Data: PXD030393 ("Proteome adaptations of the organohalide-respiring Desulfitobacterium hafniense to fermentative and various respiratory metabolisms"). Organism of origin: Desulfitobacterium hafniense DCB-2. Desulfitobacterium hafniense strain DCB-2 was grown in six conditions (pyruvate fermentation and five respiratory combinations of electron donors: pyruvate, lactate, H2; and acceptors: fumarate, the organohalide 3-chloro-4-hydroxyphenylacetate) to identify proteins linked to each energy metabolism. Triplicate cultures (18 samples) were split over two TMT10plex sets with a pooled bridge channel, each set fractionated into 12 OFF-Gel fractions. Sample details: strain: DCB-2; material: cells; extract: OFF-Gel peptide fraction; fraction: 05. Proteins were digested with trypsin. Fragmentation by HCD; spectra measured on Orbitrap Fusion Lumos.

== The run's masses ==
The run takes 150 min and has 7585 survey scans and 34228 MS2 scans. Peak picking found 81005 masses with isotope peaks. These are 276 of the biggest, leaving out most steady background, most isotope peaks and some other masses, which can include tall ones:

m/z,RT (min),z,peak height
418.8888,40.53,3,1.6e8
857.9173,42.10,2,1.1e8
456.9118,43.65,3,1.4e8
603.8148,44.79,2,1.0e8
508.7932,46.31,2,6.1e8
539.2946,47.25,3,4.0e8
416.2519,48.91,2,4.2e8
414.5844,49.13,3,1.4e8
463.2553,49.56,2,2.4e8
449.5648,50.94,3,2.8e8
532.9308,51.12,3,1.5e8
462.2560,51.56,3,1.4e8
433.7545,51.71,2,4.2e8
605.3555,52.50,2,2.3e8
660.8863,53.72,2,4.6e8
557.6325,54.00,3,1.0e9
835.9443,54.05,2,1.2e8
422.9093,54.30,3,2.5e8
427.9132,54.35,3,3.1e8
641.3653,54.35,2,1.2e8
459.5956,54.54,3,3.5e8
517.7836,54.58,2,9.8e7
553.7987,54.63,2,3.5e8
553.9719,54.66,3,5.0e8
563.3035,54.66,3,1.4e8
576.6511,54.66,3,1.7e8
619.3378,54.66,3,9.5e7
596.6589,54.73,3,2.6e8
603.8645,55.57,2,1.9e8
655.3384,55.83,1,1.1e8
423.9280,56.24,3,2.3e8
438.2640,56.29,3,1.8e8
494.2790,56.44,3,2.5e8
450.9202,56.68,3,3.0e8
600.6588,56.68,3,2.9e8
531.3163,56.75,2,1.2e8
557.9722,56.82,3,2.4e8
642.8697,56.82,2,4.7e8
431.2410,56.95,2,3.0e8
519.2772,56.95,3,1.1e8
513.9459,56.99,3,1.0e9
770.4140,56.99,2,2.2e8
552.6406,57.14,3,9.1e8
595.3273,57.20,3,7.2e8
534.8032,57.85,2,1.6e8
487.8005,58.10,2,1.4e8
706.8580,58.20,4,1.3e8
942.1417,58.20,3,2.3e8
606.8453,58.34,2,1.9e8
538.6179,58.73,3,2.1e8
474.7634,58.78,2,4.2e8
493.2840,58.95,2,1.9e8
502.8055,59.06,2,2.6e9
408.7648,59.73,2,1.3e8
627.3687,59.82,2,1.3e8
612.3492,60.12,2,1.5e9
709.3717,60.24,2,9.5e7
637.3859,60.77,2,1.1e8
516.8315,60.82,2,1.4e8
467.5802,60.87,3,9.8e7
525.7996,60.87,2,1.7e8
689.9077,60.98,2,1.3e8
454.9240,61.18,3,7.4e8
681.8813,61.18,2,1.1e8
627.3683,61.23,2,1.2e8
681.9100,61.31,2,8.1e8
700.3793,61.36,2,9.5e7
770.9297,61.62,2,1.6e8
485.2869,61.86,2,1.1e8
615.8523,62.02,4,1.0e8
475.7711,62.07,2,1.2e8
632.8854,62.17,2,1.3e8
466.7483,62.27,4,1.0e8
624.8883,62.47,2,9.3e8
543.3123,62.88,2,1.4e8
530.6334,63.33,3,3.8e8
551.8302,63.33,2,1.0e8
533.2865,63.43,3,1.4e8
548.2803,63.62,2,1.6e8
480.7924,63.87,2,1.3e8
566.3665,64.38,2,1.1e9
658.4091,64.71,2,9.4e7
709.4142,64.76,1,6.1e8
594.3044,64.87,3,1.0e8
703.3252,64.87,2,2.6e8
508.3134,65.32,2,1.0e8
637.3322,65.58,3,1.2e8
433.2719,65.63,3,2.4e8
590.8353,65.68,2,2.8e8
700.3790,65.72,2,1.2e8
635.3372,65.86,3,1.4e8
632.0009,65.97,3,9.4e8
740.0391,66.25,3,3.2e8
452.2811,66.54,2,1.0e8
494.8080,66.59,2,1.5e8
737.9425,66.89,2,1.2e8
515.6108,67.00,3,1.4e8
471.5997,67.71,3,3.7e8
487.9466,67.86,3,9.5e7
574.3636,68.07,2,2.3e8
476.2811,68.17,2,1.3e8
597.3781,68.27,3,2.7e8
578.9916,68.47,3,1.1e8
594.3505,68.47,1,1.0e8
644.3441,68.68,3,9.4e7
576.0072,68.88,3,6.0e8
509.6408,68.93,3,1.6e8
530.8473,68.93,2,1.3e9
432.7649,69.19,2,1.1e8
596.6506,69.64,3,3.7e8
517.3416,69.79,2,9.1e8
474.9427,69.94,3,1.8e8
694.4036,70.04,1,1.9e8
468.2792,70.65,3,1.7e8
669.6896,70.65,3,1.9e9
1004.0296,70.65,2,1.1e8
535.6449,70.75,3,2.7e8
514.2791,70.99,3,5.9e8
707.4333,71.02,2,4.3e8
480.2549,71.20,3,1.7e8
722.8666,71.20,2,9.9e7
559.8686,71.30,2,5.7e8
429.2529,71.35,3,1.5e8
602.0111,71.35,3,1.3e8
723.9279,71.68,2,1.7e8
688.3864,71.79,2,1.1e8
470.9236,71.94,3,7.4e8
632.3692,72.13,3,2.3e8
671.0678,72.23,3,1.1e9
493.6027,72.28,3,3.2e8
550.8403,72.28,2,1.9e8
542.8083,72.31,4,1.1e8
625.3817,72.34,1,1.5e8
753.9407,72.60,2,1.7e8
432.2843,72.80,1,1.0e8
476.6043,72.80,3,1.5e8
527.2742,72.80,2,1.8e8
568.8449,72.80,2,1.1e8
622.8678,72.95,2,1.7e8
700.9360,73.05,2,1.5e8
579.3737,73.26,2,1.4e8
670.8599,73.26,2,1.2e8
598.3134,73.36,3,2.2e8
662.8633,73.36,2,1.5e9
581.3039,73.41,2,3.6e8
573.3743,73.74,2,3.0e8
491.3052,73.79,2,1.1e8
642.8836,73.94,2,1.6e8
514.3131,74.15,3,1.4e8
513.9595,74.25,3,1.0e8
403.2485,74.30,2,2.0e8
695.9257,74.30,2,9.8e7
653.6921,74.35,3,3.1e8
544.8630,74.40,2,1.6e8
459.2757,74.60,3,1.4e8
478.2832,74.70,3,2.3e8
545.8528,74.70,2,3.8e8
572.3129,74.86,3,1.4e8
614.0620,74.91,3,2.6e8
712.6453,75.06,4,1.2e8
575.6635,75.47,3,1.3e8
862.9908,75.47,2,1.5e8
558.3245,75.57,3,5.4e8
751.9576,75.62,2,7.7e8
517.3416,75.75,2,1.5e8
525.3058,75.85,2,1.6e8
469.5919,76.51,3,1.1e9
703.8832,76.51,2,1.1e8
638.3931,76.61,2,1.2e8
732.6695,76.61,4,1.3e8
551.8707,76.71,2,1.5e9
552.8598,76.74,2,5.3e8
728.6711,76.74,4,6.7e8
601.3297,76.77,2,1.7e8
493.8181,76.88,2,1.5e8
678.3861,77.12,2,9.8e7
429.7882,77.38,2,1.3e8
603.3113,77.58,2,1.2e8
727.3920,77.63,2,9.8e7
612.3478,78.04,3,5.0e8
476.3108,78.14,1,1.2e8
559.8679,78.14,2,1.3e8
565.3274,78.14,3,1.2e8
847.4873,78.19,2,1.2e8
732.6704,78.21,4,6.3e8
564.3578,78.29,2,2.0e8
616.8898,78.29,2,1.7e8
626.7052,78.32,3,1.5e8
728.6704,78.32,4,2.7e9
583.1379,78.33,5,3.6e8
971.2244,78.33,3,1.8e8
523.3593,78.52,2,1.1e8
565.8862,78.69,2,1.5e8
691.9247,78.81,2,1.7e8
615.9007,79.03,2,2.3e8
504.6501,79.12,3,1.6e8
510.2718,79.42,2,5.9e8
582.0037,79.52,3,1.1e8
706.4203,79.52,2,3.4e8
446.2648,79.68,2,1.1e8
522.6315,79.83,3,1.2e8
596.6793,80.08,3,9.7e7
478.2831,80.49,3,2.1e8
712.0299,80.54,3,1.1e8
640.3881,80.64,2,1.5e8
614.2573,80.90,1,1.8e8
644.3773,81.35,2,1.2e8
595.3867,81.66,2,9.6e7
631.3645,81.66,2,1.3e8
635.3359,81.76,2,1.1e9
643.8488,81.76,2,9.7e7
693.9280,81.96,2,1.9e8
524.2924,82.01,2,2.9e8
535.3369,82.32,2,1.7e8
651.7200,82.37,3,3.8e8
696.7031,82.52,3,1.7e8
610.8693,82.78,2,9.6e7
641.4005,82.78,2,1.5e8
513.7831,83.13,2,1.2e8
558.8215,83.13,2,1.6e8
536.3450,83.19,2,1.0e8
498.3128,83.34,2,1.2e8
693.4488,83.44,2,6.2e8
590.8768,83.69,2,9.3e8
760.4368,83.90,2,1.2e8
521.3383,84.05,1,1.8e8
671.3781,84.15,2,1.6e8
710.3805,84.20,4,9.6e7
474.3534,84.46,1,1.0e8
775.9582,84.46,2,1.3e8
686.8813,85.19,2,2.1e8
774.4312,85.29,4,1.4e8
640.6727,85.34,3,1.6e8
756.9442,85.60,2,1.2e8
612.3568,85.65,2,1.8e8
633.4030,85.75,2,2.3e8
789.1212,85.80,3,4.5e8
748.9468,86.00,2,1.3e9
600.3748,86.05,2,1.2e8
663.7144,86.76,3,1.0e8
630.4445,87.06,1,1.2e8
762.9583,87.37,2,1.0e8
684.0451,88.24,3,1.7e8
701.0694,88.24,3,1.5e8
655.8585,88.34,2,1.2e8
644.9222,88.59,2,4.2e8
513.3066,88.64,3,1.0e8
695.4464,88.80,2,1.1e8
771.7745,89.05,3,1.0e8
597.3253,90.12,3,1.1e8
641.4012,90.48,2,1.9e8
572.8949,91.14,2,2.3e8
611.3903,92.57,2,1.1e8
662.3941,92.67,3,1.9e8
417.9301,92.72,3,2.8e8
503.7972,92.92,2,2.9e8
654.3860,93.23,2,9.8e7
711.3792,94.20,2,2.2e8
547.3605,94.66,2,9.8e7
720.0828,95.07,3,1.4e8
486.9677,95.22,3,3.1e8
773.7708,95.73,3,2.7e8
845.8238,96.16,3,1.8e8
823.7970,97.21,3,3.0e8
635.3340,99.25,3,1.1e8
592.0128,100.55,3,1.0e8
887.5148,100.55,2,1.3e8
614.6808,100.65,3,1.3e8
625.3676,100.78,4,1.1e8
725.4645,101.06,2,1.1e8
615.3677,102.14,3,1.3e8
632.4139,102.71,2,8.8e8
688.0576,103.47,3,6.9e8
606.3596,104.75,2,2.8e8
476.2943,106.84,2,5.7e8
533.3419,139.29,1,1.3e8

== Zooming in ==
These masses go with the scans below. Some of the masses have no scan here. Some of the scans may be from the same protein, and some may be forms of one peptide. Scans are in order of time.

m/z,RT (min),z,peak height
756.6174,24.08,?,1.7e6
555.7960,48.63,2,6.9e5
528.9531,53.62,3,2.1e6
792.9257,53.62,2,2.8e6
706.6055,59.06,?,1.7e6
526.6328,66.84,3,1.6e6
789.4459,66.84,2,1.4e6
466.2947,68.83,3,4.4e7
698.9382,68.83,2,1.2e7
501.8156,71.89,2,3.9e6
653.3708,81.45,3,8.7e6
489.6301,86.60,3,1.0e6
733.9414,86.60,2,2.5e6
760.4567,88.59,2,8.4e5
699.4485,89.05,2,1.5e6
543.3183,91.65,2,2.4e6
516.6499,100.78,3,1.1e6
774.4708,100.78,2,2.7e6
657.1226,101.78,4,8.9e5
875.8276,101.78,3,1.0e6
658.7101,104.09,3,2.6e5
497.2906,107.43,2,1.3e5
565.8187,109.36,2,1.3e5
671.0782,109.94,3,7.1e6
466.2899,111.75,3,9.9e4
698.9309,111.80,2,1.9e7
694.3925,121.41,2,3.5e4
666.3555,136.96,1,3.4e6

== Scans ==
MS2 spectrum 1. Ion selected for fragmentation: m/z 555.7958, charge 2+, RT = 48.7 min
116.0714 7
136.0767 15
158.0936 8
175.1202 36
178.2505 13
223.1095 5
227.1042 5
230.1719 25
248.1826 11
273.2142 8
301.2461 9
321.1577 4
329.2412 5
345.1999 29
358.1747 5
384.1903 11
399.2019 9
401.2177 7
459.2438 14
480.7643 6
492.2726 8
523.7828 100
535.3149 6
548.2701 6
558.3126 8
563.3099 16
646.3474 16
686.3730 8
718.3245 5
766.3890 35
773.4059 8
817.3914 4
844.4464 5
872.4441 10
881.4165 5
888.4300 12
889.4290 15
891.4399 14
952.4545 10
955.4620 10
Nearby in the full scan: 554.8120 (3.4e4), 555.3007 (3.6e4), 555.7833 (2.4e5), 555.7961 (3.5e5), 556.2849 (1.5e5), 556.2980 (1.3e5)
Fragment matches: 175.12 [y1 +R]; 766.39 [y6]; 345.20 [b1 +[TMT6plex]-N[Deamidated]]; 459.24 [b2 +N]; 558.31 [b3 +V]; 686.37 [b4 +Q]; 773.41 [b5 +S]; 158.09 [y1-NH3]; 321.16 [y2-NH3]; 136.08 [Y immonium]; 230.17 [intact tag]
Peptide call: [TMT6plex]-N[Deamidated]NVQSYR
Chance of being right: 0.99
Protein: Methyl-accepting chemotaxis sensory transducer with Cache sensor (Dhaf_0079, B8FY43)

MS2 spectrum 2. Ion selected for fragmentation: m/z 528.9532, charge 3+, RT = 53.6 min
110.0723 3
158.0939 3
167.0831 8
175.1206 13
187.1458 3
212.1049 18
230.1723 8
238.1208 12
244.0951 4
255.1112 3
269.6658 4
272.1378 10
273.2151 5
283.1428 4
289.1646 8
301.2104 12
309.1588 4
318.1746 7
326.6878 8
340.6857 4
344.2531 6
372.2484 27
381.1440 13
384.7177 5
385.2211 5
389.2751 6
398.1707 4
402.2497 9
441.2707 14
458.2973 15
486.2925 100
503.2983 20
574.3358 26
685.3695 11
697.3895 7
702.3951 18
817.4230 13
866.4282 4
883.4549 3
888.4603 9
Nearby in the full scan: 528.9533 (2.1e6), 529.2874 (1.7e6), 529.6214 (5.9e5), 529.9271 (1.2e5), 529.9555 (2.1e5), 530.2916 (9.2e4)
Fragment matches: 175.12 [y1 +R]; 289.16 [y2 +N]; 402.25 [y3 +L]; 503.30 [y4 +T]; 574.34 [y5 +A]; 702.40 [y6 +Q]; 817.42 [y7 +D]; 888.46 [y8 +A]; 301.21 [b1 +[TMT6plex]-A]; 372.25 [b2 +A]; 486.29 [b3 +N]; 697.39 [b5 +PN]; 883.45 [b7 +AD]; 158.09 [y1-NH3]; 272.14 [y2-NH3]; 385.22 [y3-NH3]; 685.37 [y6-NH3]; 866.43 [b7-NH3]; 273.22 [a1]; 344.25 [a2]; 458.30 [a3]; 212.10 [int. NP]; 244.10 [int. DQ]; 283.14 [int. ANP]; 398.17 [int. PNAD]; 230.17 [intact tag]
Peptide call: [TMT6plex]-AANPNADQATLNR
Chance of being right: 0.99
Protein: Glycosyl transferase family 2 (Dhaf_4180, B8FTU6)

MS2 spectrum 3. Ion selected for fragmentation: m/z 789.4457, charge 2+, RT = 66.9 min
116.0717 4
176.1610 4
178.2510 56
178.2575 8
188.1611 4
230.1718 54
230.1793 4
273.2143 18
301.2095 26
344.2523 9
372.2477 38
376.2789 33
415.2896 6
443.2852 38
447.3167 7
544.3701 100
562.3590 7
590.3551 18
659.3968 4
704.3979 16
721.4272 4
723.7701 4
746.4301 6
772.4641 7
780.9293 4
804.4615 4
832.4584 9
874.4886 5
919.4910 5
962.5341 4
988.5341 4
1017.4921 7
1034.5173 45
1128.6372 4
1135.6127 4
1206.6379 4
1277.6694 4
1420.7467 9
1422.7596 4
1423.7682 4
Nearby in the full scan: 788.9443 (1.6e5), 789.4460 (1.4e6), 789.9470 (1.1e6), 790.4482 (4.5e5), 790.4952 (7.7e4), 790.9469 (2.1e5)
Fragment matches: 376.28 [y1 +K[TMT6plex]]; 447.32 [y2 +A]; 544.37 [y3 +P]; 659.40 [y4 +D]; 746.43 [y5 +S]; 874.49 [y6 +Q]; 988.53 [y7 +N]; 1135.61 [y8 +F]; 1206.64 [y9 +A]; 1277.67 [y10 +A]; 301.21 [b1 +[TMT6plex]-A]; 372.25 [b2 +A]; 443.29 [b3 +A]; 590.36 [b4 +F]; 704.40 [b5 +N]; 832.46 [b6 +Q]; 919.49 [b7 +S]; 1034.52 [b8 +D]; 1017.49 [b8-NH3]; 273.21 [a1]; 344.25 [a2]; 415.29 [a3]; 562.36 [a4]; 804.46 [a6]; 780.93 [p-NH3²⁺]; 230.17 [intact tag]
Peptide call: [TMT6plex]-AAAFNQSDPAK[TMT6plex]
Chance of being right: 0.99
Protein: Glycosyl transferase family 2 (Dhaf_4180, B8FTU6)

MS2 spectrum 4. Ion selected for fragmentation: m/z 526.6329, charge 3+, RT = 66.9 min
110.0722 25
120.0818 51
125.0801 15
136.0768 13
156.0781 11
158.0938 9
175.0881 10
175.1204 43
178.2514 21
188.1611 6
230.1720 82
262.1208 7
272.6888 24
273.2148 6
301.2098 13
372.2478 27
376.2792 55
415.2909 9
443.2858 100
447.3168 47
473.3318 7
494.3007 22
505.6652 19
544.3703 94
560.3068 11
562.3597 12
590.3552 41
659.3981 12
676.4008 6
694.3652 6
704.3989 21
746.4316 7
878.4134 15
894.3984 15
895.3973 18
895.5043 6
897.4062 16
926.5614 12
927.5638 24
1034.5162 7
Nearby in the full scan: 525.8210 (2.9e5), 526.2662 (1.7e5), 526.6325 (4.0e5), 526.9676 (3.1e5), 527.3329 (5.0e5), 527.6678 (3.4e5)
The same neutral mass as scan 3, at another charge and at about the same time. The peaks in common include that scan's b4, b5, b8, y1, y2, y3, y4 and y5.
Fragment matches: 376.28 [y1 +K[TMT6plex]]; 447.32 [y2 +A]; 544.37 [y3 +P]; 272.69 [y3²⁺]; 659.40 [y4 +D]; 746.43 [y5 +S]; 301.21 [b1 +[TMT6plex]-A]; 372.25 [b2 +A]; 443.29 [b3 +A]; 590.36 [b4 +F]; 704.40 [b5 +N]; 1034.52 [b8 +QSD]; 273.21 [a1]; 415.29 [a3]; 562.36 [a4]; 676.40 [a5]; 262.12 [int. FN]; 120.08 [F immonium]; 230.17 [intact tag]
Peptide call: [TMT6plex]-AAAFNQSDPAK[TMT6plex]
Chance of being right: 0.99
Protein: Glycosyl transferase family 2 (Dhaf_4180, B8FTU6)

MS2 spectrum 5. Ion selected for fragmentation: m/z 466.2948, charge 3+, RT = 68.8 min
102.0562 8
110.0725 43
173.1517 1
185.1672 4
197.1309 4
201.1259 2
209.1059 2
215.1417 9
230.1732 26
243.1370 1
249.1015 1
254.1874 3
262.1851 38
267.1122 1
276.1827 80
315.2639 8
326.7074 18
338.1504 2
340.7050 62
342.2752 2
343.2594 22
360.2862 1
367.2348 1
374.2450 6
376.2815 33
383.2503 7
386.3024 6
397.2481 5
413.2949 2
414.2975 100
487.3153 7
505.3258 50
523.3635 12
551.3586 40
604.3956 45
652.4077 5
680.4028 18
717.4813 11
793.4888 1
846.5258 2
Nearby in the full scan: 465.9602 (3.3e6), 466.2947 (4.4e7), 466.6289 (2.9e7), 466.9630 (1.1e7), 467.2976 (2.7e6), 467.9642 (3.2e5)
Fragment matches: 376.28 [y1 +K[TMT6plex]]; 505.33 [y2 +E]; 604.40 [y3 +V]; 717.48 [y4 +I]; 846.53 [y5 +E]; 343.26 [b1 +[TMT6plex]-I]; 414.30 [b2 +A]; 551.36 [b3 +H]; 276.18 [b3²⁺]; 680.40 [b4 +E]; 340.71 [b4²⁺]; 793.49 [b5 +I]; 397.25 [b5²⁺]; 487.32 [y2-H2O]; 315.26 [a1]; 386.30 [a2]; 523.36 [a3]; 652.41 [a4]; 209.11 [int. AH]; 215.14 [int. EI-CO]; 243.14 [int. EI]; 249.10 [int. HE-H2O]; 267.11 [int. HE]; 338.15 [int. AHE]; 102.06 [E immonium]; 110.07 [H immonium]; 230.17 [intact tag]
Peptide call: [TMT6plex]-IAHEIVEK[TMT6plex]
Chance of being right: 0.99
Protein: Bifunctional protein PyrR (pyrR, B8FT14)

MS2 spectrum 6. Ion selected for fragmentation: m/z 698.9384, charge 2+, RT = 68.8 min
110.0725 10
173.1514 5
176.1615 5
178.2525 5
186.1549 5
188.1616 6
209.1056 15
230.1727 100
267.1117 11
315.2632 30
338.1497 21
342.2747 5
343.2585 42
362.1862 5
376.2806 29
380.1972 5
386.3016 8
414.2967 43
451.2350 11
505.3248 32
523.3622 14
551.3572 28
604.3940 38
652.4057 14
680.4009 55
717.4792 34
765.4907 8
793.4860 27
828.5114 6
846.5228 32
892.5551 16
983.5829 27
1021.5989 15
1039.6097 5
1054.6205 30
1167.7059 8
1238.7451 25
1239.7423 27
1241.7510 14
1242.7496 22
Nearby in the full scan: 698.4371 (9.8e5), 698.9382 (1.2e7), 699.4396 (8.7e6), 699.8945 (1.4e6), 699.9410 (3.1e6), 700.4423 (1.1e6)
Same neutral mass as scan 5, at another charge and at about the same time. Shared peaks include that scan's b3, b4, b5, y1, y2, y3, y4 and y5.
Fragment matches: 376.28 [y1 +K[TMT6plex]]; 505.32 [y2 +E]; 604.39 [y3 +V]; 717.48 [y4 +I]; 846.52 [y5 +E]; 983.58 [y6 +H]; 1054.62 [y7 +A]; 343.26 [b1 +[TMT6plex]-I]; 414.30 [b2 +A]; 551.36 [b3 +H]; 680.40 [b4 +E]; 793.49 [b5 +I]; 892.56 [b6 +V]; 1021.60 [b7 +E]; 828.51 [y5-H2O]; 315.26 [a1]; 386.30 [a2]; 523.36 [a3]; 652.41 [a4]; 765.49 [a5]; 209.11 [int. AH]; 267.11 [int. HE]; 338.15 [int. AHE]; 362.19 [int. HEI-H2O]; 380.20 [int. HEI]; 451.24 [int. AHEI]; 110.07 [H immonium]; 230.17 [intact tag]
Peptide call: [TMT6plex]-IAHEIVEK[TMT6plex]
Chance of being right: 0.99
Protein: Bifunctional protein PyrR (pyrR, B8FT14)

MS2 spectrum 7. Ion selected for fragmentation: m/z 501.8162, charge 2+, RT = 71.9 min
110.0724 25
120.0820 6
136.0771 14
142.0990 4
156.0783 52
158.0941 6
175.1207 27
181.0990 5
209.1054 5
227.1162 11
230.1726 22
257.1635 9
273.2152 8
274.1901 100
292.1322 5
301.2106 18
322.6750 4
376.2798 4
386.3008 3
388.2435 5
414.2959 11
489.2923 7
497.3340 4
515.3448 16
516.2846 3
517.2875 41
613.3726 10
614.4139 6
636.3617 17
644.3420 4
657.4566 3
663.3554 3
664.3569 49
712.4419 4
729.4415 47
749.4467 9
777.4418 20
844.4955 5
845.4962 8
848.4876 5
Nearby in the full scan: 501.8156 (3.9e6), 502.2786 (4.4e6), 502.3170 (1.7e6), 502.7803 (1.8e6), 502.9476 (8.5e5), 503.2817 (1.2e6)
Fragment matches: 175.12 [y1 +R]; 274.19 [y2 +V]; 301.21 [b1 +[TMT6plex]-A]; 414.30 [b2 +L]; 515.34 [b3 +T]; 614.41 [b4 +V]; 729.44 [b5 +D]; 158.09 [y1-NH3]; 257.16 [y2-NH3]; 497.33 [b3-H2O]; 273.22 [a1]; 386.30 [a2]; 230.17 [intact tag]
Peptide call: [TMT6plex]-ALTVDVR
Chance of being right: 0.99
Protein: Glycosyl transferase family 2 (Dhaf_4180, B8FTU6)

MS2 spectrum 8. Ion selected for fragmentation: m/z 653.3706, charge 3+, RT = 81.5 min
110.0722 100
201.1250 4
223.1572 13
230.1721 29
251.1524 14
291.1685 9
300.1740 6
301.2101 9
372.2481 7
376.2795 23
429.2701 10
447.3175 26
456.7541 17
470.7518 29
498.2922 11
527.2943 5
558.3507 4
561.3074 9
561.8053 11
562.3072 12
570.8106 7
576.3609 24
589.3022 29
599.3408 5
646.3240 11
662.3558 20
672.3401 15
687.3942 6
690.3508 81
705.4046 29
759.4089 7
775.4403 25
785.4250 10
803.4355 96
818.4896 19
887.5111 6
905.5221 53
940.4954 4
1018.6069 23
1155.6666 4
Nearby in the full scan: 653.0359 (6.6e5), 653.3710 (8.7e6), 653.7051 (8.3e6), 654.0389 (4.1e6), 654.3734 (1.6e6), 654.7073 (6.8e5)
Fragment matches: 376.28 [y1 +K[TMT6plex]]; 447.32 [y2 +A]; 576.36 [y3 +E]; 705.40 [y4 +E]; 818.49 [y5 +L]; 905.52 [y6 +S]; 1018.61 [y7 +L]; 1155.67 [y8 +H]; 301.21 [b1 +[TMT6plex]-A]; 372.25 [b2 +A]; 429.27 [b3 +G]; 589.30 [b4 +C[Carbamidomethyl]]; 690.35 [b5 +T]; 803.44 [b6 +L]; 940.50 [b7 +H]; 470.75 [b7²⁺]; 527.29 [b8²⁺ +L]; 570.81 [b9²⁺ +S]; 558.35 [y3-H2O]; 687.39 [y4-H2O]; 887.51 [y6-H2O]; 672.34 [b5-H2O]; 785.43 [b6-H2O]; 561.81 [b9-H2O²⁺]; 561.31 [a4]; 662.36 [a5]; 775.44 [a6]; 201.13 [int. LS]; 223.16 [int. LH-CO]; 251.15 [int. LH]; 110.07 [H immonium]; 230.17 [intact tag]; 562.31 [b9-H2O²⁺ iso1]
Peptide call: [TMT6plex]-AAGC[Carbamidomethyl]TLHLSLEEAK[TMT6plex]
Chance of being right: 0.99
Protein: Phosphoesterase RecJ domain protein (Dhaf_3674, B8FR04)

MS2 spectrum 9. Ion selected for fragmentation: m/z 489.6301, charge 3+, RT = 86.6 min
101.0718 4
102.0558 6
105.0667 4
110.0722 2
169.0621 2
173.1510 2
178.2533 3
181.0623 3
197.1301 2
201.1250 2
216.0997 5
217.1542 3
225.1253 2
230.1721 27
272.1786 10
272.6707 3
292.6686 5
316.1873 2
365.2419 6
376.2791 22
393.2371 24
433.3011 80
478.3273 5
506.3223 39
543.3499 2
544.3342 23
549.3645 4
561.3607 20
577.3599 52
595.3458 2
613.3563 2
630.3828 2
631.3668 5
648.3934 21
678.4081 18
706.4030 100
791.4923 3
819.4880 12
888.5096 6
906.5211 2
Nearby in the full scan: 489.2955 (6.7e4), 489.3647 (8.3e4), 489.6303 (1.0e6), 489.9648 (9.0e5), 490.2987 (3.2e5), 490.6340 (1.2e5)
Fragment matches: 376.28 [y1 +K[TMT6plex]]; 433.30 [y2 +G]; 217.15 [y2²⁺]; 561.36 [y3 +Q]; 648.39 [y4 +S]; 393.24 [b1 +[TMT6plex]-Y]; 506.32 [b2 +L]; 577.36 [b3 +A]; 706.40 [b4 +E]; 819.49 [b5 +L]; 906.52 [b6 +S]; 543.35 [y3-H2O]; 544.33 [y3-NH3]; 272.67 [y3-NH3²⁺]; 630.38 [y4-H2O]; 631.37 [y4-NH3]; 316.19 [y4-NH3²⁺]; 888.51 [b6-H2O]; 365.24 [a1]; 478.33 [a2]; 549.36 [a3]; 678.41 [a4]; 791.49 [a5]; 201.13 [int. LS]; 216.10 [int. SQ]; 101.07 [Q immonium]; 102.06 [E immonium]; 230.17 [intact tag]
Peptide call: [TMT6plex]-YLAELSQGK[TMT6plex]
Chance of being right: 0.99
Protein: FAD:protein FMN transferase (Dhaf_1504, B8FP31)

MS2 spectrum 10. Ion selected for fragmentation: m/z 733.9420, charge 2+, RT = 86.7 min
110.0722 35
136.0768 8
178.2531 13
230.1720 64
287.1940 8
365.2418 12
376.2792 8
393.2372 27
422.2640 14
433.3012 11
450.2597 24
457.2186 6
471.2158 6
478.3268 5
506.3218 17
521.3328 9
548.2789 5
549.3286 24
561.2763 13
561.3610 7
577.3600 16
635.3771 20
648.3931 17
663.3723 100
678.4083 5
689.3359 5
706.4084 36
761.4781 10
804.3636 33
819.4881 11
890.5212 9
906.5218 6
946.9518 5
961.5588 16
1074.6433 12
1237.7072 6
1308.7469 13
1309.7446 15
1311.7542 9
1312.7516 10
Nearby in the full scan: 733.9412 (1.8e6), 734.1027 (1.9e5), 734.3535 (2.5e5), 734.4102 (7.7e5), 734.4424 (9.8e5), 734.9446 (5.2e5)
The same neutral mass as scan 9, at another charge and at about the same time. Recurring here: scan 9's b3, b4, b5, b6, y1, y2, y3 and y4.
Fragment matches: 376.28 [y1 +K[TMT6plex]]; 433.30 [y2 +G]; 561.36 [y3 +Q]; 648.39 [y4 +S]; 761.48 [y5 +L]; 890.52 [y6 +E]; 961.56 [y7 +A]; 1074.64 [y8 +L]; 393.24 [b1 +[TMT6plex]-Y]; 506.32 [b2 +L]; 577.36 [b3 +A]; 706.41 [b4 +E]; 819.49 [b5 +L]; 906.52 [b6 +S]; 365.24 [a1]; 478.33 [a2]; 678.41 [a4]; 136.08 [Y immonium]; 230.17 [intact tag]
Peptide call: [TMT6plex]-YLAELSQGK[TMT6plex]
Chance of being right: 0.99
Protein: FAD:protein FMN transferase (Dhaf_1504, B8FP31)

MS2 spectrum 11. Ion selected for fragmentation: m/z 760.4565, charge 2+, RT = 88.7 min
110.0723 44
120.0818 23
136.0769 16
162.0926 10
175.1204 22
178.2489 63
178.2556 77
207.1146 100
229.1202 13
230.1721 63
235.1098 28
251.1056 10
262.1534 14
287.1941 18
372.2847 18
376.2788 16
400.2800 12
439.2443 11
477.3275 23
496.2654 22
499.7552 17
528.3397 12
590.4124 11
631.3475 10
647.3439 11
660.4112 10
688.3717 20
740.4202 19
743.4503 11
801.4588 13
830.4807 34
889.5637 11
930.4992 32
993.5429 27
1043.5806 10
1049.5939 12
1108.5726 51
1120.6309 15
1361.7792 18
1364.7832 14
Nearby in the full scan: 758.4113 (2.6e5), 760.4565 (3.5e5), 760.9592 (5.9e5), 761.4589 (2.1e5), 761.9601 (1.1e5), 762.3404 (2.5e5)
Fragment matches: 376.28 [y1 +K[TMT6plex]]; 477.33 [y2 +T]; 590.41 [y3 +I]; 889.56 [y6 +GLE]; 1049.59 [y7 +C[Carbamidomethyl]]; 1120.63 [y8 +A]; 287.19 [b1 +[TMT6plex]-G]; 400.28 [b2 +I]; 631.35 [b4 +AC[Carbamidomethyl]]; 688.37 [b5 +G]; 801.46 [b6 +L]; 930.50 [b7 +E]; 1043.58 [b8 +I]; 372.28 [a2]; 230.17 [intact tag]
Peptide call: [TMT6plex]-GIAC[Carbamidomethyl]GLEITK[TMT6plex]
Chance of being right: 0.99
Protein: Probable nicotinate-nucleotide pyrophosphorylase [carboxylating] (Dhaf_0158, B8FZE3)

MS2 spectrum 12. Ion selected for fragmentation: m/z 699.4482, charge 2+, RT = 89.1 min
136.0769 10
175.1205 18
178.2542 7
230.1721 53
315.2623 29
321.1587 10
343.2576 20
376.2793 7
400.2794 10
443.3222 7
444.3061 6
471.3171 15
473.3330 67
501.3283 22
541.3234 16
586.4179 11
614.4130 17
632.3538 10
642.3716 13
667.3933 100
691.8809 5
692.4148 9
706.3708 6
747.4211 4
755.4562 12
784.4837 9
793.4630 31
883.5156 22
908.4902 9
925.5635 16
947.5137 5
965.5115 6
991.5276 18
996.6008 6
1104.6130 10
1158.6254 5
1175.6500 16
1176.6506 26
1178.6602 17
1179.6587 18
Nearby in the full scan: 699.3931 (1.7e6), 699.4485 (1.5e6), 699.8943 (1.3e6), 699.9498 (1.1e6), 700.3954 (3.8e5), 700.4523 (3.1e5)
Fragment matches: 376.28 [y1 +K[TMT6plex]]; 473.33 [y2 +P]; 784.48 [y5 +PVD]; 343.26 [b1 +[TMT6plex]-I]; 444.31 [b2 +T]; 501.33 [b3 +G]; 614.41 [b4 +I]; 925.56 [b7 +PVD]; 315.26 [a1]; 586.42 [a4]; 230.17 [intact tag]
Peptide call: [TMT6plex]-ITGIPVDPK[TMT6plex]
Chance of being right: 0.99
Protein: Monogalactosyldiacylglycerol synthase (Dhaf_4379, B8FVI2)
Probably mixed in: [TMT6plex]-LM[Oxidation]DTLQLYR (2+, m/z 699.39): 175.12 [y1]; 692.41 [y5]; 706.37 [b4]; 793.46 [y6]; 908.49 [y7]; 947.51 [b6]

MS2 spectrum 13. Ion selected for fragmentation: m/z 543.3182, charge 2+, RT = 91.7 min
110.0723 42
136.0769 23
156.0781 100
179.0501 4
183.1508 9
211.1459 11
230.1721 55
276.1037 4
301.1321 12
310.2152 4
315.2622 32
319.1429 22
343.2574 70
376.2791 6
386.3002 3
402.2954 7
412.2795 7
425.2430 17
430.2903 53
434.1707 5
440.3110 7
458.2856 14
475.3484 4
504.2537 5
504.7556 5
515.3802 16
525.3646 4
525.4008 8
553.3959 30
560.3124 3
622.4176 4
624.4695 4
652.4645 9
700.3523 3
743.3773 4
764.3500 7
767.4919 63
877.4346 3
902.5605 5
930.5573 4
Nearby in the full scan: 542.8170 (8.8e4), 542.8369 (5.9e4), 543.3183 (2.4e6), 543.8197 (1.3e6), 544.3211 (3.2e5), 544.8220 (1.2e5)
Fragment matches: 156.08 [y1 +H]; 319.14 [y2 +Y]; 434.17 [y3 +D]; 743.38 [y6 +PLV]; 343.26 [b1 +[TMT6plex]-L]; 440.31 [b2 +P]; 553.40 [b3 +L]; 652.46 [b4 +V]; 767.49 [b5 +D]; 930.56 [b6 +Y]; 301.13 [y2-H2O]; 315.26 [a1]; 525.40 [a3]; 624.47 [a4]; 902.56 [a6]; 183.15 [int. PL-CO]; 211.15 [int. PL]; 310.22 [int. PLV]; 425.24 [int. PLVD]; 110.07 [H immonium]; 136.08 [Y immonium]; 230.17 [intact tag]
Peptide call: [TMT6plex]-LPLVDYH
Chance of being right: 0.99
Protein: FAD:protein FMN transferase (Dhaf_1504, B8FP31)

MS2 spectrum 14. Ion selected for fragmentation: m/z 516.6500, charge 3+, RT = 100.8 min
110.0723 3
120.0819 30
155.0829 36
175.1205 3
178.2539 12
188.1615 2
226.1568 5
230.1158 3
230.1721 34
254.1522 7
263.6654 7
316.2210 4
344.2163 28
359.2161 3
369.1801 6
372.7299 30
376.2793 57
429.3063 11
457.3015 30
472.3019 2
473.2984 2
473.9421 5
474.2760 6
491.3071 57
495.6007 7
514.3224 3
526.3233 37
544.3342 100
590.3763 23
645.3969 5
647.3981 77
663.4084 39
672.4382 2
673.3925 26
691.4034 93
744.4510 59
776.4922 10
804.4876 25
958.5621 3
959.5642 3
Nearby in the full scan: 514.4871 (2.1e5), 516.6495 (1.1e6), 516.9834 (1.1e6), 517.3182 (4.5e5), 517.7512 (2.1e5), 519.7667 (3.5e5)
Fragment matches: 376.28 [y1 +K[TMT6plex]]; 491.31 [y2 +D]; 590.38 [y3 +V]; 647.40 [y4 +G]; 744.45 [y5 +P]; 372.73 [y5²⁺]; 344.22 [b1 +[TMT6plex]-N]; 457.30 [b2 +L]; 544.33 [b3 +S]; 691.40 [b4 +F]; 804.49 [b5 +L]; 958.56 [b7 +PG]; 473.30 [y2-H2O]; 474.28 [y2-NH3]; 526.32 [b3-H2O]; 673.39 [b4-H2O]; 316.22 [a1]; 429.31 [a2]; 663.41 [a4]; 776.49 [a5]; 155.08 [int. PG]; 254.15 [int. PGV]; 369.18 [int. PGVD]; 120.08 [F immonium]; 230.17 [intact tag]; 959.56 [b7 iso1]
Peptide call: [TMT6plex]-NLSFLPGVDK[TMT6plex]
Chance of being right: 0.99
Protein: Phosphoesterase RecJ domain protein (Dhaf_3674, B8FR04)

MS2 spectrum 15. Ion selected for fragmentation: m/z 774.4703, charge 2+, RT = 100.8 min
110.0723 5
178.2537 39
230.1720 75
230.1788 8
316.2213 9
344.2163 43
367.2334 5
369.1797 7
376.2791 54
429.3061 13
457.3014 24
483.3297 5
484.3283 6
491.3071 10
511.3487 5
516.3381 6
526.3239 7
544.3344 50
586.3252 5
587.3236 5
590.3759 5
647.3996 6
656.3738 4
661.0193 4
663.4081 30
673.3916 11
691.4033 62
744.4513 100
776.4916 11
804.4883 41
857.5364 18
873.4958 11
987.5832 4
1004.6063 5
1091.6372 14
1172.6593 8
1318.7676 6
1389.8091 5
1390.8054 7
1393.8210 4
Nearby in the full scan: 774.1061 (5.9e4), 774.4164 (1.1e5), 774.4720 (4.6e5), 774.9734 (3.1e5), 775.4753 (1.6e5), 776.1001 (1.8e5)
Same neutral mass as scan 14, at another charge and at about the same time. The peaks in common include scan 14's b3, b4, b5, y1, y2, y3, y4 and y5.
Fragment matches: 376.28 [y1 +K[TMT6plex]]; 491.31 [y2 +D]; 590.38 [y3 +V]; 647.40 [y4 +G]; 744.45 [y5 +P]; 857.54 [y6 +L]; 1004.61 [y7 +F]; 1091.64 [y8 +S]; 344.22 [b1 +[TMT6plex]-N]; 457.30 [b2 +L]; 544.33 [b3 +S]; 691.40 [b4 +F]; 804.49 [b5 +L]; 1172.66 [b9]; 987.58 [y7-NH3]; 526.32 [b3-H2O]; 673.39 [b4-H2O]; 316.22 [a1]; 429.31 [a2]; 516.34 [a3]; 663.41 [a4]; 776.49 [a5]; 369.18 [int. PGVD]; 230.17 [intact tag]
Peptide call: [TMT6plex]-NLSFLPGVDK[TMT6plex]
Chance of being right: 0.99
Protein: Phosphoesterase RecJ domain protein (Dhaf_3674, B8FR04)

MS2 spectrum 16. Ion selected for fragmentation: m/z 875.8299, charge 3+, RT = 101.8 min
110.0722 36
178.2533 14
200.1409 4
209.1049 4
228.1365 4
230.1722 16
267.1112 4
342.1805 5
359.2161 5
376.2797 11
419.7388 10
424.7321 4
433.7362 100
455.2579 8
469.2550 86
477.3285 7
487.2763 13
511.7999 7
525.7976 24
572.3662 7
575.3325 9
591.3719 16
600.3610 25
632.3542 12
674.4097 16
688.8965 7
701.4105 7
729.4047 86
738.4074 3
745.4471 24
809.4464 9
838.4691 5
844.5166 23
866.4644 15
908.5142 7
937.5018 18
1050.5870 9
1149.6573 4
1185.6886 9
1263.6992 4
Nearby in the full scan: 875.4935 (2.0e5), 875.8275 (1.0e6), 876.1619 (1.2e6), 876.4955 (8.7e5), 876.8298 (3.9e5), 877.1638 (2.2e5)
Fragment matches: 376.28 [y1 +K[TMT6plex]]; 477.33 [y2 +T]; 591.37 [y3 +N]; 738.41 [y4 +M[Oxidation]]; 809.45 [y5 +A]; 908.51 [y6 +V]; 359.22 [b1 +[TMT6plex]-E]; 487.28 [b3 +AG]; 600.36 [b4 +I]; 729.40 [b5 +E]; 866.46 [b6 +H]; 433.74 [b6²⁺]; 937.50 [b7 +A]; 469.26 [b7²⁺]; 1050.59 [b8 +I]; 525.80 [b8²⁺]; 1149.66 [b9 +V]; 575.33 [b9²⁺]; 1263.70 [b10 +N]; 632.35 [b10²⁺]; 688.90 [b11²⁺ +L]; 674.41 [y4-CH4SO]; 745.45 [y5-CH4SO]; 844.52 [y6-CH4SO]; 1185.69 [y10-CH4SO]; 424.73 [b6-H2O²⁺]; 572.37 [a4]; 701.41 [a5]; 838.47 [a6]; 200.14 [int. NL-CO]; 209.10 [int. HA]; 228.14 [int. NL]; 267.11 [int. EH]; 342.18 [int. NLGG]; 110.07 [H immonium]; 230.17 [intact tag]
Peptide call: [TMT6plex]-EAGIEHAIVNLGGNIVAM[Oxidation]NTK[TMT6plex]
Chance of being right: 0.99
Protein: FAD:protein FMN transferase (Dhaf_1504, B8FP31)

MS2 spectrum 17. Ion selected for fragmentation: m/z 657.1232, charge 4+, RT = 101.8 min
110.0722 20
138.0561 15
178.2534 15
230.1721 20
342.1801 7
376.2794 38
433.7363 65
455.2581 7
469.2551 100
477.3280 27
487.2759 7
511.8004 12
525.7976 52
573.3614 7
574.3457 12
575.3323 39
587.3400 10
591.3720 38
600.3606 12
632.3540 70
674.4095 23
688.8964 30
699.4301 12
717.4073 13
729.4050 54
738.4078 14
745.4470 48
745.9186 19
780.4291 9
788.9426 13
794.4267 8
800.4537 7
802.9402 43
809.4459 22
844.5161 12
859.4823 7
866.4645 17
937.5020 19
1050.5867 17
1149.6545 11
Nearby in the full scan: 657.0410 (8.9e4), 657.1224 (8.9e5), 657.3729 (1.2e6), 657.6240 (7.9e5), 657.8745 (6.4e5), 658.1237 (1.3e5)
Same neutral mass as scan 16, in a different charge state and at about the same time. Recurring here: scan 16's b9²⁺, b10²⁺, b11²⁺, y1, y2, y3, y4 and y5.
Fragment matches: 376.28 [y1 +K[TMT6plex]]; 477.33 [y2 +T]; 591.37 [y3 +N]; 738.41 [y4 +M[Oxidation]]; 809.45 [y5 +A]; 487.28 [b3 +[TMT6plex]-EAG]; 600.36 [b4 +I]; 729.41 [b5 +E]; 866.46 [b6 +H]; 433.74 [b6²⁺]; 937.50 [b7 +A]; 469.26 [b7²⁺]; 1050.59 [b8 +I]; 525.80 [b8²⁺]; 1149.65 [b9 +V]; 575.33 [b9²⁺]; 632.35 [b10²⁺ +N]; 688.90 [b11²⁺ +L]; 717.41 [b12²⁺ +G]; 745.92 [b13²⁺ +G]; 802.94 [b14²⁺ +N]; 859.48 [b15²⁺ +I]; 573.36 [y3-H2O]; 574.35 [y3-NH3]; 674.41 [y4-CH4SO]; 745.45 [y5-CH4SO]; 844.52 [y6-CH4SO]; 794.43 [b14-NH3²⁺]; 342.18 [int. NLGG]; 110.07 [H immonium]; 230.17 [intact tag]
Peptide call: [TMT6plex]-EAGIEHAIVNLGGNIVAM[Oxidation]NTK[TMT6plex]
Chance of being right: 0.99
Protein: FAD:protein FMN transferase (Dhaf_1504, B8FP31)

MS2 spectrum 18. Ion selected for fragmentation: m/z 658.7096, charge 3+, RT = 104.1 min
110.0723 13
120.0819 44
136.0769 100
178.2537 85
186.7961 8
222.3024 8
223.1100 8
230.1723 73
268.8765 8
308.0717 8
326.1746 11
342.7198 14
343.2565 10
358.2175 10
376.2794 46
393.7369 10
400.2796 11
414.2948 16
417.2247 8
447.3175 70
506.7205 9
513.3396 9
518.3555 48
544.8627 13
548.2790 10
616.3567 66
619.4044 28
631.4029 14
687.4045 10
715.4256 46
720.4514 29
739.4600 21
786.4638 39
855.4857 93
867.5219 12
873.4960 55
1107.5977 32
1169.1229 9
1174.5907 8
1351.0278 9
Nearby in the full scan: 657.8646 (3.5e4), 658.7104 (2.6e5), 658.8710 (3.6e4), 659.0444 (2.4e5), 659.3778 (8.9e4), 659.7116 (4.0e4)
Fragment matches: 376.28 [y1 +K[TMT6plex]]; 447.32 [y2 +A]; 518.36 [y3 +A]; 619.40 [y4 +T]; 720.45 [y5 +T]; 867.52 [y6 +F]; 400.28 [b2 +[TMT6plex]-GI]; 616.36 [b4 +TD]; 715.43 [b5 +V]; 786.46 [b6 +A]; 873.50 [b7 +S]; 1107.60 [b9 +YA]; 855.49 [b7-H2O]; 120.08 [F immonium]; 136.08 [Y immonium]; 230.17 [intact tag]
Peptide call: [TMT6plex]-GITDVASYAFTTAAK[TMT6plex]
Chance of being right: 0.99
Protein: Glycosyl transferase family 2 (Dhaf_4180, B8FTU6)

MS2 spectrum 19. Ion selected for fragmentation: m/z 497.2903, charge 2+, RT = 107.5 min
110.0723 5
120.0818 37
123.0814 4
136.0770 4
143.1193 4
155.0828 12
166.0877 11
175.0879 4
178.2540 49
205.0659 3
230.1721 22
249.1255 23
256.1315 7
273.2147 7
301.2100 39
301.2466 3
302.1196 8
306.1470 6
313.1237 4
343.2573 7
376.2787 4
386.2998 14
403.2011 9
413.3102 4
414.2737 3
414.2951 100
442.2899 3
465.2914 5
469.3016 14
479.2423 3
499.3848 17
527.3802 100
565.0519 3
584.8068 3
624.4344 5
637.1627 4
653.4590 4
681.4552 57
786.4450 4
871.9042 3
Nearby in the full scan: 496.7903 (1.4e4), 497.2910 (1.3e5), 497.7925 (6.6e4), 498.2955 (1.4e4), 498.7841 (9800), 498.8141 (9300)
Fragment matches: 166.09 [y1 +F]; 313.12 [y2 +M[Oxidation]]; 301.21 [b1 +[TMT6plex]-A]; 414.30 [b2 +L]; 527.38 [b3 +L]; 624.43 [b4 +P]; 681.46 [b5 +G]; 249.13 [y2-CH4SO]; 306.15 [y3-CH4SO]; 403.20 [y4-CH4SO]; 273.21 [a1]; 386.30 [a2]; 499.38 [a3]; 653.46 [a5]; 465.29 [p-CH4SO²⁺]; 155.08 [int. PG]; 205.07 [int. GM[Oxidation]]; 302.12 [int. PGM[Oxidation]]; 120.08 [F immonium]; 230.17 [intact tag]
Peptide call: [TMT6plex]-ALLPGM[Oxidation]F
Chance of being right: 0.99
Protein: Cytochrome b561 bacterial/Ni-hydrogenase domain-containing protein (Dhaf_4395, B8FVJ8)

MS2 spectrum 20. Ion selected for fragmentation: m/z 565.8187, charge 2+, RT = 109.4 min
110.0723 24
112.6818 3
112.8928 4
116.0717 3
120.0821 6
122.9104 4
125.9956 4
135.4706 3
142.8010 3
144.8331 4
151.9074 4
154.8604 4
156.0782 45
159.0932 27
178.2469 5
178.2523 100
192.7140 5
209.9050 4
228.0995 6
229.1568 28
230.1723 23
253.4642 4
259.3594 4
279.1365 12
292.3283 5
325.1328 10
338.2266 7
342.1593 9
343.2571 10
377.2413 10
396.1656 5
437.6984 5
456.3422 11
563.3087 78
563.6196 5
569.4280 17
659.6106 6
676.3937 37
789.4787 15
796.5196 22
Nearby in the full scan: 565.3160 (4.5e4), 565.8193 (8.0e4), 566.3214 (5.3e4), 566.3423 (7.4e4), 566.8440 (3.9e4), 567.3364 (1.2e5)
Fragment matches: 156.08 [y1 +H]; 342.16 [y2 +W]; 377.24 [b1 +[TMT6plex]-F]; 563.31 [b3 +AD]; 676.39 [b4 +L]; 789.48 [b5 +I]; 110.07 [H immonium]; 120.08 [F immonium]; 159.09 [W immonium]; 230.17 [intact tag]
Peptide call: [TMT6plex]-FADLIWH
Chance of being right: 0.95
Protein: Transcriptional repressor, CopY family (Dhaf_0730, B8FW08)

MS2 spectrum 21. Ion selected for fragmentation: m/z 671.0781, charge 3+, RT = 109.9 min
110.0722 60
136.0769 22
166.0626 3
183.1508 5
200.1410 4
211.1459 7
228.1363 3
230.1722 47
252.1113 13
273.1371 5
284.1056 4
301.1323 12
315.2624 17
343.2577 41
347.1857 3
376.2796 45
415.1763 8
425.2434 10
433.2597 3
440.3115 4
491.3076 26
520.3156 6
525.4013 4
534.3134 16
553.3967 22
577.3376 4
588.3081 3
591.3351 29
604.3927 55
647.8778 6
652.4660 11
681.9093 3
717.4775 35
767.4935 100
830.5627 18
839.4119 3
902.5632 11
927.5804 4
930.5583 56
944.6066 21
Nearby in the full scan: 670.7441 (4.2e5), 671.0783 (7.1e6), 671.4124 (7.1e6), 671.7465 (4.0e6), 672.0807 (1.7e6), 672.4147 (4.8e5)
Compared with scan 13, the neutral mass is about 925.59 Da heavier. Shared peaks include that scan's b1, b2, b3, b4, b5 and b6.
Fragment matches: 376.28 [y1 +K[TMT6plex]]; 491.31 [y2 +D]; 604.39 [y3 +L]; 717.48 [y4 +I]; 830.56 [y5 +L]; 944.61 [y6 +N]; 343.26 [b1 +[TMT6plex]-L]; 440.31 [b2 +P]; 553.40 [b3 +L]; 652.47 [b4 +V]; 767.49 [b5 +D]; 930.56 [b6 +Y]; 534.31 [b7²⁺ +H]; 591.34 [b8²⁺ +N]; 647.88 [b9²⁺ +L]; 927.58 [y6-NH3]; 315.26 [a1]; 525.40 [a3]; 902.56 [a6]; 183.15 [int. PL-CO]; 200.14 [int. NL-CO]; 211.15 [int. PL]; 228.14 [int. NL]; 252.11 [int. HN]; 273.14 [int. YH-CO]; 301.13 [int. YH]; 415.18 [int. YHN]; 425.24 [int. PLVD]; 588.31 [int. PLVDY]; 110.07 [H immonium]; 136.08 [Y immonium]; 230.17 [intact tag]
Peptide call: [TMT6plex]-LPLVDYHNLILDK[TMT6plex]
Chance of being right: 0.99
Protein: FAD:protein FMN transferase (Dhaf_1504, B8FP31)

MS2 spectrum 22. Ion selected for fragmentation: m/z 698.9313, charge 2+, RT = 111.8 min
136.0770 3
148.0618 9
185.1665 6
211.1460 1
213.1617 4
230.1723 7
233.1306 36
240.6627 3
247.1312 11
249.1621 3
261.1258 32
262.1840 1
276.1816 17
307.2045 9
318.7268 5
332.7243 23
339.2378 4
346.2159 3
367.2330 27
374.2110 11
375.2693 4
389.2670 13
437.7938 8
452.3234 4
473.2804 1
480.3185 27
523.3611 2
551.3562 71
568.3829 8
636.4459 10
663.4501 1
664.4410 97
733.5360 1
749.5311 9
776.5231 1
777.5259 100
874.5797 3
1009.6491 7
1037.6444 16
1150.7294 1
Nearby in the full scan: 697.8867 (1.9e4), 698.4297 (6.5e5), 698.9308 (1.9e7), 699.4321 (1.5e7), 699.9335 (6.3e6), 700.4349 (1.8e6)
Fragment matches: 148.06 [y1 +E]; 247.13 [y2 +V]; 367.23 [b1 +[TMT6plex]-H]; 480.32 [b2 +I]; 551.36 [b3 +A]; 664.44 [b4 +L]; 777.53 [b5 +L]; 389.27 [b5²⁺]; 874.58 [b6 +P]; 437.79 [b6²⁺]; 1037.64 [b7 +Y]; 1150.73 [b8 +I]; 339.24 [a1]; 452.32 [a2]; 523.36 [a3]; 636.45 [a4]; 749.53 [a5]; 1009.65 [a7]; 185.17 [int. IV-CO]; 211.15 [int. LP]; 213.16 [int. IV]; 233.13 [int. PY-CO]; 261.13 [int. PY]; 374.21 [int. LPY]; 473.28 [int. PYIV]; 136.08 [Y immonium]; 230.17 [intact tag]
Peptide call: [TMT6plex]-HIALLPYIVE
Chance of being right: 0.99
Protein: Small ribosomal subunit protein bS18 (rpsR, Q24MB9)

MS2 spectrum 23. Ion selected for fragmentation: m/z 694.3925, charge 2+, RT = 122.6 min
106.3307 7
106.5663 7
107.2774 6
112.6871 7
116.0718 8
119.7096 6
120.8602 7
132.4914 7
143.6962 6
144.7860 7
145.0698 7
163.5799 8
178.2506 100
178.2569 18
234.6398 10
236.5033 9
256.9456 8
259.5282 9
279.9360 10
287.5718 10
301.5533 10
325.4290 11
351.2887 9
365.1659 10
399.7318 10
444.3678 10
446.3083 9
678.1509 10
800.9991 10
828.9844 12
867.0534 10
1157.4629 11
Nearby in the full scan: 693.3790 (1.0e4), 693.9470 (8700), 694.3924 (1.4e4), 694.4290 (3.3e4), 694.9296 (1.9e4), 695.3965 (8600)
Fragment matches: no ion series assigned
Peptide call: none found

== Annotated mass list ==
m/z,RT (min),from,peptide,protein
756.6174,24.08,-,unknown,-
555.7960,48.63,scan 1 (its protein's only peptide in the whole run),[TMT6plex]-N[Deamidated]NVQSYR,Methyl-accepting chemotaxis sensory transducer with Cache sensor (B8FY43) (rests on one peptide)
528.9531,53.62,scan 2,[TMT6plex]-AANPNADQATLNR,Glycosyl transferase family 2 (B8FTU6)
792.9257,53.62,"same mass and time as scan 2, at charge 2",[TMT6plex]-AANPNADQATLNR,Glycosyl transferase family 2 (B8FTU6)
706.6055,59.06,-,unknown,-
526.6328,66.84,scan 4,[TMT6plex]-AAAFNQSDPAK[TMT6plex],Glycosyl transferase family 2 (B8FTU6)
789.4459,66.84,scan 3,[TMT6plex]-AAAFNQSDPAK[TMT6plex],Glycosyl transferase family 2 (B8FTU6)
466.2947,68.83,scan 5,[TMT6plex]-IAHEIVEK[TMT6plex],pyrR
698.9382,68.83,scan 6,[TMT6plex]-IAHEIVEK[TMT6plex],pyrR
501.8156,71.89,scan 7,[TMT6plex]-ALTVDVR,Glycosyl transferase family 2 (B8FTU6)
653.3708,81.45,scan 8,[TMT6plex]-AAGC[Carbamidomethyl]TLHLSLEEAK[TMT6plex],Phosphoesterase RecJ domain protein (B8FR04)
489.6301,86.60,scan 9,[TMT6plex]-YLAELSQGK[TMT6plex],FAD:protein FMN transferase (B8FP31)
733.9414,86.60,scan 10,[TMT6plex]-YLAELSQGK[TMT6plex],FAD:protein FMN transferase (B8FP31)
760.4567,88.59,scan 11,[TMT6plex]-GIAC[Carbamidomethyl]GLEITK[TMT6plex],Probable nicotinate-nucleotide pyrophosphorylase [carboxylating] (B8FZE3)
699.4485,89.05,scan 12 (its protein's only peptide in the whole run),[TMT6plex]-ITGIPVDPK[TMT6plex],Monogalactosyldiacylglycerol synthase (B8FVI2) (rests on one peptide)
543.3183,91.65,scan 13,[TMT6plex]-LPLVDYH,FAD:protein FMN transferase (B8FP31)
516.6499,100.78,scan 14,[TMT6plex]-NLSFLPGVDK[TMT6plex],Phosphoesterase RecJ domain protein (B8FR04)
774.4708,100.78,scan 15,[TMT6plex]-NLSFLPGVDK[TMT6plex],Phosphoesterase RecJ domain protein (B8FR04)
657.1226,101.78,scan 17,[TMT6plex]-EAGIEHAIVNLGGNIVAM[Oxidation]NTK[TMT6plex],FAD:protein FMN transferase (B8FP31)
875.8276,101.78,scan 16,[TMT6plex]-EAGIEHAIVNLGGNIVAM[Oxidation]NTK[TMT6plex],FAD:protein FMN transferase (B8FP31)
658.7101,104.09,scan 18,[TMT6plex]-GITDVASYAFTTAAK[TMT6plex],Glycosyl transferase family 2 (B8FTU6)
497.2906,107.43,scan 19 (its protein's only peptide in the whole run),[TMT6plex]-ALLPGM[Oxidation]F,Cytochrome b561 bacterial/Ni-hydrogenase domain-containing protein (B8FVJ8) (rests on one peptide)
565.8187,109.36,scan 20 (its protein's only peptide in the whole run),[TMT6plex]-FADLIWH,"Transcriptional repressor, CopY family (B8FW08) (rests on one peptide)"
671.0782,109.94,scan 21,[TMT6plex]-LPLVDYHNLILDK[TMT6plex],FAD:protein FMN transferase (B8FP31)
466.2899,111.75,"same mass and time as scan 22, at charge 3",[TMT6plex]-HIALLPYIVE,rpsR
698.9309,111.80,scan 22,[TMT6plex]-HIALLPYIVE,rpsR
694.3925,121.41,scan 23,unknown,-
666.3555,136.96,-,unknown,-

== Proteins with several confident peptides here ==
- Scans 2, 3, 4, 7 and 18: 4 peptides of Glycosyl transferase family 2 (Dhaf_4180, B8FTU6). These scans cover residues 183-193, 313-319, 335-349 and 481-493 of its 506 residues.
- Scans 8, 14 and 15: 2 peptides of Phosphoesterase RecJ domain protein (Dhaf_3674, B8FR04). These scans cover residues 60-69 and 296-309 of its 326 residues.
- Scans 9, 10, 13, 16, 17 and 21: 4 peptides of FAD:protein FMN transferase (Dhaf_1504, B8FP31). These scans cover residues 119-127, 158-170 and 204-224 of its 366 residues.